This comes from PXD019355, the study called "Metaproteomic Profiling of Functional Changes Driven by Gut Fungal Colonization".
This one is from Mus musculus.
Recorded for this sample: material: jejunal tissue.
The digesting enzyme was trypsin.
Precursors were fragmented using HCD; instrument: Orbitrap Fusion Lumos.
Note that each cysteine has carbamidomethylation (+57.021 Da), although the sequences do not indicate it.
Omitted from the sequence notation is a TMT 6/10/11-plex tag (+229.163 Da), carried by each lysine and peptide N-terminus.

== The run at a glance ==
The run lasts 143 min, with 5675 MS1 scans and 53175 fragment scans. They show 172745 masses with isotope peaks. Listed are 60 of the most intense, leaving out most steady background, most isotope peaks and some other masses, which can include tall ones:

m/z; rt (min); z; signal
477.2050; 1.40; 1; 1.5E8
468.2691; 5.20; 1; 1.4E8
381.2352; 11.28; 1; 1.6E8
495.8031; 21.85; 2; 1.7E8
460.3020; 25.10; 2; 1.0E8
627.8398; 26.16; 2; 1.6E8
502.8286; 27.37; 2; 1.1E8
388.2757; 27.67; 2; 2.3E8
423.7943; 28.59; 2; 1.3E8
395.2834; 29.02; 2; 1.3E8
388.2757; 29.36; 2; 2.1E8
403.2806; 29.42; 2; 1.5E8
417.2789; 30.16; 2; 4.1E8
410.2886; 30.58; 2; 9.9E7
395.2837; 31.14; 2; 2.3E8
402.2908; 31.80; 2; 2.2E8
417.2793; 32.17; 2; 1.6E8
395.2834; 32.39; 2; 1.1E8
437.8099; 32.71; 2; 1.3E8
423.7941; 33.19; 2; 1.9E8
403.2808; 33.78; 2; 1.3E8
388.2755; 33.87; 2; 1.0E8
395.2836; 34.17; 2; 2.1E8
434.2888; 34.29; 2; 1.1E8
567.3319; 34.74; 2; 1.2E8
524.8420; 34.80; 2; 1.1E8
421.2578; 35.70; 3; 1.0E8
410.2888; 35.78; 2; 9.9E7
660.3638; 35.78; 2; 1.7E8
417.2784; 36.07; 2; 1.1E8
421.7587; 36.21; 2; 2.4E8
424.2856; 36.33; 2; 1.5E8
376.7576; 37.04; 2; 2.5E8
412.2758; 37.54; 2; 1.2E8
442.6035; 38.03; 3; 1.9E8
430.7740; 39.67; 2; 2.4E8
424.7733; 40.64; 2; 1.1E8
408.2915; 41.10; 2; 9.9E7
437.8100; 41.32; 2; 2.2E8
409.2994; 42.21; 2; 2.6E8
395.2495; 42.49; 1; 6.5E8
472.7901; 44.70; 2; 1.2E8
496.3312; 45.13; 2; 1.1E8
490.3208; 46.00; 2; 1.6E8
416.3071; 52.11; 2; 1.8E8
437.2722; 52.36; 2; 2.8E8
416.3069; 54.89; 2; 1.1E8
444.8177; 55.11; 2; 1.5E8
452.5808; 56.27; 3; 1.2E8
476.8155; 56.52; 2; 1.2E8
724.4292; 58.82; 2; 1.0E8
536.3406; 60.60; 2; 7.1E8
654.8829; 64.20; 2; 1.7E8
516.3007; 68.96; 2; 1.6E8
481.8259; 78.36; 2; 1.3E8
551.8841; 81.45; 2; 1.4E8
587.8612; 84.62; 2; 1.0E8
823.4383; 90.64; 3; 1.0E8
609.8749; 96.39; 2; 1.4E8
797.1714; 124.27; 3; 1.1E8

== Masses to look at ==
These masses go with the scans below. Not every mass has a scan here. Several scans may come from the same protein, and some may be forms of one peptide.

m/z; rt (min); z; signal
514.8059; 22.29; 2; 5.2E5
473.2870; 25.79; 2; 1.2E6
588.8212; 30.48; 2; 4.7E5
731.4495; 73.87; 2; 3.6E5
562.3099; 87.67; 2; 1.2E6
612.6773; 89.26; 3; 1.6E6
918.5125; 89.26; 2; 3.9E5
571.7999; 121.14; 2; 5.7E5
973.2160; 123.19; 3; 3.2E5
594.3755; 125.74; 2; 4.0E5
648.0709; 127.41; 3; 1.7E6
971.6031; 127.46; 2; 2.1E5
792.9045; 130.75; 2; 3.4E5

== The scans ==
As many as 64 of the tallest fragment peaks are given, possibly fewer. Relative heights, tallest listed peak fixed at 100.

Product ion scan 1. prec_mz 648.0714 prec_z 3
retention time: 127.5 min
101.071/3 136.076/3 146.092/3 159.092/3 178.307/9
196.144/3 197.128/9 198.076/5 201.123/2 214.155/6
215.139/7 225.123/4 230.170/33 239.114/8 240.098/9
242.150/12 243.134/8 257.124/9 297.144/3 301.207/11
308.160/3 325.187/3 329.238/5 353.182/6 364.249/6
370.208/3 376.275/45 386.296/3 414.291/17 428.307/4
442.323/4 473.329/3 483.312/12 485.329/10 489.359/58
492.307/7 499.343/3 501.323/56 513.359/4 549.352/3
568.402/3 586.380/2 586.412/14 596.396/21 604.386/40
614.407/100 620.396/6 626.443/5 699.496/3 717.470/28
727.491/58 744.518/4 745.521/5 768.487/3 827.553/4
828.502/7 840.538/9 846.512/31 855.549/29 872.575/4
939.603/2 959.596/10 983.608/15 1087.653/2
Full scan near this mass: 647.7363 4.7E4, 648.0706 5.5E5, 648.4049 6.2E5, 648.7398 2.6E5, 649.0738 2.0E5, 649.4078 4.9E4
Possible sequences:
1. AISILQQIELDLK (99%)
From: Eukaryotic initiation factor 4A-I (Eif4a1, P60843)
Assigned peaks: 101.071 is Q immonium, 201.123 is internal-IS, 214.155 is internal-LQ-CO, 215.139 is internal-IE-CO, 225.123 is internal-IE-H2O, 230.170 is intact tag, 242.150 is internal-LQ, 243.134 is internal-IE, 257.124 is internal-QQ, 301.207 is b(1), 370.208 is internal-LQQ, 376.275 is y(1), 386.296 is a(2), 414.291 is b(2), 473.329 is a(3), 483.312 is b(3)-H2O, 489.359 is y(2), 501.323 is b(3), 586.380 is y(3)-H2O, 586.412 is a(4), 596.396 is b(4)-H2O, 604.386 is y(3), 614.407 is b(4), 699.496 is a(5), 717.470 is y(4), 727.491 is b(5), 827.553 is a(6), 828.502 is y(5)-H2O, 846.512 is y(5), 855.549 is b(6), 959.596 is y(6), 983.608 is b(7), 1087.653 is y(7)

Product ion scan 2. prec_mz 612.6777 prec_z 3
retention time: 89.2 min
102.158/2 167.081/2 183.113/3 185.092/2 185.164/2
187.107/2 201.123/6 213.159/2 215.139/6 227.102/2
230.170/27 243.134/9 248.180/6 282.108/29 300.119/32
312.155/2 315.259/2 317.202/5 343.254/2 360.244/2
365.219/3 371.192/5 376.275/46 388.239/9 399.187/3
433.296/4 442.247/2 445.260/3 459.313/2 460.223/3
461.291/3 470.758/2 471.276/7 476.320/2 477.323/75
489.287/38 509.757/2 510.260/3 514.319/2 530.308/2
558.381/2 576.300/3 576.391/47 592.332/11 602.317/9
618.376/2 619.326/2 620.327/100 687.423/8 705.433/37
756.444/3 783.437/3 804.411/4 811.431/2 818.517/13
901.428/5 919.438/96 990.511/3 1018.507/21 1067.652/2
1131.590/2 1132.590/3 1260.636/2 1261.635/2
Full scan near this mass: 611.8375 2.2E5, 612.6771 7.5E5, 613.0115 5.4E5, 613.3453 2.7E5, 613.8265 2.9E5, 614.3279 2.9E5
Possible sequences:
1. SATMPSDVLEVTK (99%)
From: Eukaryotic initiation factor 4A-I (Eif4a1, P60843)
Assigned peaks: 167.081 is internal-PS-H2O, 183.113 is internal-VT-H2O, 185.092 is internal-PS, 185.164 is internal-VL-CO, 201.123 is internal-VT, 213.159 is internal-VL, 215.139 is internal-LE-CO, 230.170 is intact tag, 243.134 is internal-LE, 282.108 is internal-PSD-H2O, 300.119 is internal-PSD, 317.202 is b(1), 360.244 is a(2), 376.275 is y(1), 388.239 is b(2), 399.187 is internal-PSDV, 459.313 is y(2)-H2O, 461.291 is a(3), 471.276 is b(3)-H2O, 477.323 is y(2), 489.287 is b(3), 558.381 is y(3)-H2O, 576.391 is y(3), 592.332 is a(4), 602.317 is b(4)-H2O, 620.327 is b(4), 687.423 is y(4)-H2O, 705.433 is y(4), 804.411 is b(6), 818.517 is y(5), 901.428 is b(7)-H2O, 919.438 is b(7), 990.511 is a(8), 1018.507 is b(8), 1131.590 is b(9), 1132.590 is b(9) M+1, 1260.636 is b(10), 1261.635 is b(10) M+1

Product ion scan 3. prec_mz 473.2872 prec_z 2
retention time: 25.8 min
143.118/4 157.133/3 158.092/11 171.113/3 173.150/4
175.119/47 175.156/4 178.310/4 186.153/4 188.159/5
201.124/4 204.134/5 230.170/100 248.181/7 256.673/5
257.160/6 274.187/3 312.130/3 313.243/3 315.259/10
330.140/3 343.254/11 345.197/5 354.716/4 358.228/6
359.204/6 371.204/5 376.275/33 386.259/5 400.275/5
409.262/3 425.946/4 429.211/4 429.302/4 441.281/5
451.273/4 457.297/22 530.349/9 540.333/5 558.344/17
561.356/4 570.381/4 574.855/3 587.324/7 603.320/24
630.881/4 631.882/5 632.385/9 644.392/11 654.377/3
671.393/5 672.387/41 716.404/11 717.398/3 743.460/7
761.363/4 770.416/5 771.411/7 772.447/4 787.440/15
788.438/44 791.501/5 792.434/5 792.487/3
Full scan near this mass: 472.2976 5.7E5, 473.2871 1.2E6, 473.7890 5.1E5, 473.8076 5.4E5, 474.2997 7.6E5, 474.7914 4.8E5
Possible sequences:
1. IGGTNVR (99%)
From: Eukaryotic initiation factor 4A-I (Eif4a1, P60843) (or a close relative)
Assigned peaks: 158.092 is y(1)-NH3, 175.119 is y(1), 230.170 is intact tag, 257.160 is y(2)-NH3, 274.187 is y(2), 315.259 is a(1), 330.140 is internal-GGTN, 343.254 is b(1), 371.204 is y(3)-NH3, 400.275 is b(2), 429.302 is a(3), 457.297 is b(3), 530.349 is a(4), 540.333 is b(4)-H2O, 558.344 is b(4), 603.320 is y(6), 644.392 is a(5), 654.377 is b(5)-H2O, 672.387 is b(5)

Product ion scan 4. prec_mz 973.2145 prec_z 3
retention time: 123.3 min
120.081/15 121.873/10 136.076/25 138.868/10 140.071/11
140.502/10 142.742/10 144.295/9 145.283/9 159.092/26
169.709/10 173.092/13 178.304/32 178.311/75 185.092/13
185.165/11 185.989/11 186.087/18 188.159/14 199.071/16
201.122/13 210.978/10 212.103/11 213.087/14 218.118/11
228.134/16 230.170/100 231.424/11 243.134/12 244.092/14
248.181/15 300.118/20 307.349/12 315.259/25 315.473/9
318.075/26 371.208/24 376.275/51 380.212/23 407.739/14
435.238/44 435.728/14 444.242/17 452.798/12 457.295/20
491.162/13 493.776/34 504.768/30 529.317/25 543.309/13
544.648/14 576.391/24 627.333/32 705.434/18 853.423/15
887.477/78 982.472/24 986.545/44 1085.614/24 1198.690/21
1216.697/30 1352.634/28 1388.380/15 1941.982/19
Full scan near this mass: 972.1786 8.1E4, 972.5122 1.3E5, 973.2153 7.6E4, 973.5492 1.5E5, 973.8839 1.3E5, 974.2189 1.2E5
Compared with scan 2, this peptide measures about 1081.61 Da heavier. Recurring here: that scan's y(1), y(3) and y(4).
Possible sequences:
1. LNSNTQVVLLSATMPSDVLEVTK (90%)
From: Eukaryotic initiation factor 4A-I (Eif4a1, P60843)
Assigned peaks: 230.170 is intact tag, 300.118 is internal-PSD, 315.259 is a(1), 376.275 is y(1), 457.295 is b(2), 576.391 is y(3), 705.434 is y(4), 887.477 is b(6), 986.545 is b(7), 1085.614 is b(8), 1198.690 is b(9), 1216.697 is y(9)

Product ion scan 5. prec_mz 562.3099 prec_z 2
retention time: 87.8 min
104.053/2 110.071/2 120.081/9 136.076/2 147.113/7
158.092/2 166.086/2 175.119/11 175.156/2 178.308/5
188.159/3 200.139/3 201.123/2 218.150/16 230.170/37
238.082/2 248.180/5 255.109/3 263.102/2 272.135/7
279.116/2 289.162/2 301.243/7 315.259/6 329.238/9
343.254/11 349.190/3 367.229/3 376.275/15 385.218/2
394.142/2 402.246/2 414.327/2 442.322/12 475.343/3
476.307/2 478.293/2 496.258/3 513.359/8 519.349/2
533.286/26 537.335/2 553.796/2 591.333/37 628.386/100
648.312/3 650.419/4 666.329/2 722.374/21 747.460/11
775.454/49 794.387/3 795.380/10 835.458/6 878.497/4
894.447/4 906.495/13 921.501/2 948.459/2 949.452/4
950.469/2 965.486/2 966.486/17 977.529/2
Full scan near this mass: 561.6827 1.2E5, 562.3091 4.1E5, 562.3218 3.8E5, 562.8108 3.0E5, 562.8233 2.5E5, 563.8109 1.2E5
Possible sequences:
1. VFDMLNR (99%)
From: Eukaryotic initiation factor 4A-I (Eif4a1, P60843) (or a close relative)
Assigned peaks: 104.053 is M immonium, 120.081 is F immonium, 158.092 is y(1)-NH3, 175.119 is y(1), 230.170 is intact tag, 272.135 is y(2)-NH3, 289.162 is y(2), 301.243 is a(1), 329.238 is b(1), 385.218 is y(3)-NH3, 394.142 is internal-FDM, 402.246 is y(3), 476.307 is b(2), 533.286 is y(4), 553.796 is prec-NH3++, 591.333 is b(3), 648.312 is y(5), 722.374 is b(4), 795.380 is y(6), 835.458 is b(5)

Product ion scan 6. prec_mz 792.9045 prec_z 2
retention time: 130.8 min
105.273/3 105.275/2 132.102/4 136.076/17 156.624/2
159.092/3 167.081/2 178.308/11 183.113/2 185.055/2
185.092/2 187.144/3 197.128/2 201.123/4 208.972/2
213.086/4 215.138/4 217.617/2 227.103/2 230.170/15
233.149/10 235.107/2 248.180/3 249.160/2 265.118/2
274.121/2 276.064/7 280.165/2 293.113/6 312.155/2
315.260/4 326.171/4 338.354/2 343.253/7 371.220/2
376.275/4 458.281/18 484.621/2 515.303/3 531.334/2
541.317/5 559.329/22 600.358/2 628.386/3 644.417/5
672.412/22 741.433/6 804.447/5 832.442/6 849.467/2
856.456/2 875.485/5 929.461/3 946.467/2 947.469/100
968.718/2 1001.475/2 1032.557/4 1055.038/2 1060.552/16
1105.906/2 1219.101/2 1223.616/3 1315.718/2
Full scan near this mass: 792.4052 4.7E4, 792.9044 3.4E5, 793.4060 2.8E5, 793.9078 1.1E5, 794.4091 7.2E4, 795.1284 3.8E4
Possible sequences:
1. LDTLCDLYETL (99%)
From: Eukaryotic initiation factor 4A-I (Eif4a1, P60843) (or a close relative)
Assigned peaks: 132.102 is y(1), 136.076 is Y immonium, 215.138 is y(2)-H2O, 230.170 is intact tag, 233.149 is y(2), 265.118 is internal-YE-CO, 274.121 is internal-LC, 276.064 is internal-CD, 293.113 is internal-YE, 315.260 is a(1), 343.253 is b(1), 458.281 is b(2), 531.334 is a(3), 541.317 is b(3)-H2O, 559.329 is b(3), 644.417 is a(4), 672.412 is b(4), 804.447 is a(5), 832.442 is b(5), 929.461 is b(6)-H2O, 947.469 is b(6), 1032.557 is a(7), 1060.552 is b(7), 1223.616 is b(8)

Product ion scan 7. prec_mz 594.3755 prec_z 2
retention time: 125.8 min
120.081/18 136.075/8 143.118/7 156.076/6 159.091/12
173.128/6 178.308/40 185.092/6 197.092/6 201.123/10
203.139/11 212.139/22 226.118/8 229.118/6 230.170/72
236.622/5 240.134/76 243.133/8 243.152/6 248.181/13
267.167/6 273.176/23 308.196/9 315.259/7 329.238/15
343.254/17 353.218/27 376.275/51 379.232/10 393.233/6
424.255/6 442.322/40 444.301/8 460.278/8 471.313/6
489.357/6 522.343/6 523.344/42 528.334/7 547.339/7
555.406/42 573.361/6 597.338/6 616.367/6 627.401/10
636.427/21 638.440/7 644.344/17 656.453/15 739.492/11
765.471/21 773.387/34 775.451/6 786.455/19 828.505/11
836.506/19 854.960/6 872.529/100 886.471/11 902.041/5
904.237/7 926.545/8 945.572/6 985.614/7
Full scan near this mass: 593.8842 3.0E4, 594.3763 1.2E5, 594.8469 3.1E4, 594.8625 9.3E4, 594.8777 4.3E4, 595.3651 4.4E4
Possible sequences:
1. VLITTDLLA (99%)
From: Eukaryotic initiation factor 4A-I (Eif4a1, P60843) (or a close relative)
Assigned peaks: 203.139 is y(2), 230.170 is intact tag, 329.238 is b(1), 442.322 is b(2), 555.406 is b(3), 638.440 is b(4)-H2O, 656.453 is b(4), 739.492 is b(5)-H2O, 872.529 is b(6), 985.614 is b(7)

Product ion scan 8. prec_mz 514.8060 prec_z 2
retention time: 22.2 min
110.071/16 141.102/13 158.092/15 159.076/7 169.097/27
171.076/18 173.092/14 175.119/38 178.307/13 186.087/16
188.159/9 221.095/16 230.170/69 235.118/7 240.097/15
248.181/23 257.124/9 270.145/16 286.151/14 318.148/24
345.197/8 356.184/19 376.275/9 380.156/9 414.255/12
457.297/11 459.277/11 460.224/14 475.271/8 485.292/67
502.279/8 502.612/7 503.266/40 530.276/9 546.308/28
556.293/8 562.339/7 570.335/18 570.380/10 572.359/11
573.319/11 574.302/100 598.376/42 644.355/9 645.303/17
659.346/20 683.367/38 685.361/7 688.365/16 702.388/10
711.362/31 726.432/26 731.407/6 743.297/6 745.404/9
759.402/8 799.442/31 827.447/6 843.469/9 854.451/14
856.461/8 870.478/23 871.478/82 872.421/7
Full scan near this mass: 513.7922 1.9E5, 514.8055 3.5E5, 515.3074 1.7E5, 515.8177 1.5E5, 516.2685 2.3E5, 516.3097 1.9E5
Possible sequences:
1. PSAIQQR (98%)
From: Eukaryotic initiation factor 4A-I (Eif4a1, P60843) (or a close relative)
Assigned peaks: 158.092 is y(1)-NH3, 175.119 is y(1), 230.170 is intact tag, 286.151 is y(2)-NH3, 414.255 is b(2), 457.297 is a(3), 485.292 is b(3), 570.380 is a(4), 598.376 is b(4), 685.361 is y(6)-NH3, 702.388 is y(6), 726.432 is b(5)

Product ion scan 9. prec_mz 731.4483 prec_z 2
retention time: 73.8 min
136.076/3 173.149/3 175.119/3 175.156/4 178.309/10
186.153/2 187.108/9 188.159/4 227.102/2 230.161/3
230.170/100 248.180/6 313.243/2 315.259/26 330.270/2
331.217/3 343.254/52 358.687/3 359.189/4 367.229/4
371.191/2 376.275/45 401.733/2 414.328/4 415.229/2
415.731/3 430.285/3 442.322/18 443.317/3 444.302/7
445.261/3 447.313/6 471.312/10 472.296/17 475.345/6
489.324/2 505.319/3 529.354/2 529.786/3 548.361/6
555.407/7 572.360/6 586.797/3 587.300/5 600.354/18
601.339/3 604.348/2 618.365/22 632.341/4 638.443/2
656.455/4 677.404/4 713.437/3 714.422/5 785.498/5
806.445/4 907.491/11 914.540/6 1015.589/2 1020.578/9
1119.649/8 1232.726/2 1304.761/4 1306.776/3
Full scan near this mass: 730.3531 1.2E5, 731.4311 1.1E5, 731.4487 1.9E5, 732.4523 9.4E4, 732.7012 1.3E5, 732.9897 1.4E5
Possible sequences:
1. LVITEETAK (99%)
From: Phenylalanine--tRNA ligase beta subunit (Farsb, Q9WUA2)
Assigned peaks: 230.170 is intact tag, 315.259 is a(1), 343.254 is b(1), 376.275 is y(1), 414.328 is a(2), 430.285 is y(2)-NH3, 442.322 is b(2), 447.313 is y(2), 548.361 is y(3), 555.407 is b(3), 638.443 is b(4)-H2O, 656.455 is b(4), 677.404 is y(4), 785.498 is b(5), 806.445 is y(5), 907.491 is y(6), 914.540 is b(6), 1015.589 is b(7), 1020.578 is y(7), 1119.649 is y(8)

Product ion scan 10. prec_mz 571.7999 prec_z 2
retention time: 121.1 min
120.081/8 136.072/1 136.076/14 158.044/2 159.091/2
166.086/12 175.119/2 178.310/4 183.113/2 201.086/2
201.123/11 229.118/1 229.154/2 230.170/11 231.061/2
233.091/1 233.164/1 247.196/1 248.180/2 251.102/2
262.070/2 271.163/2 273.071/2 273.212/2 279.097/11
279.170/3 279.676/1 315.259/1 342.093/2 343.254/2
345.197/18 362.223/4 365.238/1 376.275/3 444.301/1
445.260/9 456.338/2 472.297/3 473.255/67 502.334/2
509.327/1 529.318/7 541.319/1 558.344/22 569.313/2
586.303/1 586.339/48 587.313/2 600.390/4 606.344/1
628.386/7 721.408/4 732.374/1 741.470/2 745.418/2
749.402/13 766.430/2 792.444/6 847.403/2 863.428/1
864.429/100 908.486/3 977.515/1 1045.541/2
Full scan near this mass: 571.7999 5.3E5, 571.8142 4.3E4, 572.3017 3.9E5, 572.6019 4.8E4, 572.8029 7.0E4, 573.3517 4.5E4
Possible sequences:
1. DQIYDIF (98%)
From: Eukaryotic initiation factor 4A-I (Eif4a1, P60843)
Assigned peaks: 120.081 is F immonium, 136.076 is Y immonium, 166.086 is y(1), 201.123 is internal-DI-CO, 229.118 is internal-DI, 230.170 is intact tag, 251.102 is internal-YD-CO, 279.097 is internal-YD, 279.170 is y(2), 345.197 is b(1), 445.260 is a(2), 473.255 is b(2), 558.344 is a(3), 569.313 is b(3)-NH3, 586.339 is b(3), 721.408 is a(4), 732.374 is b(4)-NH3, 749.402 is b(4), 847.403 is b(5)-NH3, 864.429 is b(5), 977.515 is b(6)

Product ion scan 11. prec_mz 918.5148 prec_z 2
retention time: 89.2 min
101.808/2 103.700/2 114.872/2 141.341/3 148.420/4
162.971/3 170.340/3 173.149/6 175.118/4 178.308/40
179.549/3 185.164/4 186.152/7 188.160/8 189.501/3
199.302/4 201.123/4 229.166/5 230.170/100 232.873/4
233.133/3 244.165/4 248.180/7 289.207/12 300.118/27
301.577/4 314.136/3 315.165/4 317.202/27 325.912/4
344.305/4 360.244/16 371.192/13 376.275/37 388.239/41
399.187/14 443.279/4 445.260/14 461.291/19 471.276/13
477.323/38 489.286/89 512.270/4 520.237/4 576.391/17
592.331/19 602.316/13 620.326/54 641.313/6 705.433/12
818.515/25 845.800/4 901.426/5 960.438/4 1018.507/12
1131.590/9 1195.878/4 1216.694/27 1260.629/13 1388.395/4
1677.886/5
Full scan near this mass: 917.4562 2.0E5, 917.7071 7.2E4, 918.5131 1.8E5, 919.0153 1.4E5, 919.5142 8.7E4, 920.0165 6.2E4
Same neutral mass as scan 2, at another charge and at about the same time. Recurring here: that scan's b(8), b(9), b(10), y(1), y(2), y(3), y(4) and y(5).
Possible sequences:
1. SATMPSDVLEVTK (99%)
From: Eukaryotic initiation factor 4A-I (Eif4a1, P60843)
Assigned peaks: 201.123 is internal-VT, 230.170 is intact tag, 289.207 is a(1), 300.118 is internal-PSD, 317.202 is b(1), 360.244 is a(2), 376.275 is y(1), 388.239 is b(2), 399.187 is internal-PSDV, 461.291 is a(3), 471.276 is b(3)-H2O, 477.323 is y(2), 489.286 is b(3), 512.270 is internal-PSDVL, 576.391 is y(3), 592.331 is a(4), 602.316 is b(4)-H2O, 620.326 is b(4), 641.313 is internal-PSDVLE, 705.433 is y(4), 818.515 is y(5), 901.426 is b(7)-H2O, 1018.507 is b(8), 1131.590 is b(9), 1216.694 is y(9), 1260.629 is b(10)

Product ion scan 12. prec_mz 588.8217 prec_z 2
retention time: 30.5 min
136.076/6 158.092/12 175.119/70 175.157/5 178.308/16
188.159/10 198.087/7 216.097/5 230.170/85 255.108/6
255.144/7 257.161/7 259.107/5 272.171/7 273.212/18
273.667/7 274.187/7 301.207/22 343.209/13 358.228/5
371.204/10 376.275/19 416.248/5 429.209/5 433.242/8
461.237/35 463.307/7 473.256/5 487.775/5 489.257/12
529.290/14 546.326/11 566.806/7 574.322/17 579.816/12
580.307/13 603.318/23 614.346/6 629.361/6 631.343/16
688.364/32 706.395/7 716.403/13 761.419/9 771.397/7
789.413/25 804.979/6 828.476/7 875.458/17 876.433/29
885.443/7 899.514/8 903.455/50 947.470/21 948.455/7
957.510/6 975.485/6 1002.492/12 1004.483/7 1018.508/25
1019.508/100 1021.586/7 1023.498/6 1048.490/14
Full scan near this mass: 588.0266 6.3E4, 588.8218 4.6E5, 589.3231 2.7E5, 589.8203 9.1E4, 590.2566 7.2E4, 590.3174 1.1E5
Relative to scan 3, the neutral mass is about 231.07 Da heavier. The peaks in common include scan 3's y(1), y(2) and y(6). Shifted by that mass: that scan's b(1) to 574.322 (b(3) here), b(2) to 631.343 (b(4) here), b(3) to 688.364 (b(5) here), b(4) to 789.413 (b(6) here), b(5) to 903.455 (b(7) here).
Possible sequences:
1. ACIGGTNVR (99%)
From: Eukaryotic initiation factor 4A-I (Eif4a1, P60843) (or a close relative)
Assigned peaks: 158.092 is y(1)-NH3, 175.119 is y(1), 198.087 is internal-TN-H2O, 216.097 is internal-TN, 230.170 is intact tag, 257.161 is y(2)-NH3, 273.212 is a(1), 274.187 is y(2), 301.207 is b(1), 371.204 is y(3)-NH3, 433.242 is a(2), 461.237 is b(2), 546.326 is a(3), 574.322 is b(3), 579.816 is prec-H2O++, 580.307 is prec-NH3++, 603.318 is y(6), 631.343 is b(4), 688.364 is b(5), 716.403 is y(7), 761.419 is a(6), 771.397 is b(6)-H2O, 789.413 is b(6), 875.458 is a(7), 876.433 is y(8), 885.443 is b(7)-H2O, 903.455 is b(7)

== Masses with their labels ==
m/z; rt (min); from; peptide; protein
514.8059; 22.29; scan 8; PSAIQQR; Eif4a1 (or a close relative)
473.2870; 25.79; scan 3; IGGTNVR; Eif4a1 (or a close relative)
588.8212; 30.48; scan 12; ACIGGTNVR; Eif4a1 (or a close relative)
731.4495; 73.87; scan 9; LVITEETAK; Farsb
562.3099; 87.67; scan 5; VFDMLNR; Eif4a1 (or a close relative)
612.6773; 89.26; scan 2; SATMPSDVLEVTK; Eif4a1
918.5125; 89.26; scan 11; SATMPSDVLEVTK; Eif4a1
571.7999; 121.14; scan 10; DQIYDIF; Eif4a1
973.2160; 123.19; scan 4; LNSNTQVVLLSATMPSDVLEVTK; Eif4a1
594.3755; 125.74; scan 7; VLITTDLLA; Eif4a1 (or a close relative)
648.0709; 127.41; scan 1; AISILQQIELDLK; Eif4a1
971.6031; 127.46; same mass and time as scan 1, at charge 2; AISILQQIELDLK; Eif4a1
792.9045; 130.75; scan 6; LDTLCDLYETL; Eif4a1 (or a close relative)

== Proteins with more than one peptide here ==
- Scans 1, 2, 3, 4, 5, 6, 7, 8, 10, 11 and 12: 10 peptides of Eukaryotic initiation factor 4A-I (Eif4a1, P60843). These scans cover residues 55-61, 87-99, 133-141, 162-168, 194-200, 203-225, 260-270 and 325-333 of its 406 residues. 6 of the peptides could also come from a close relative.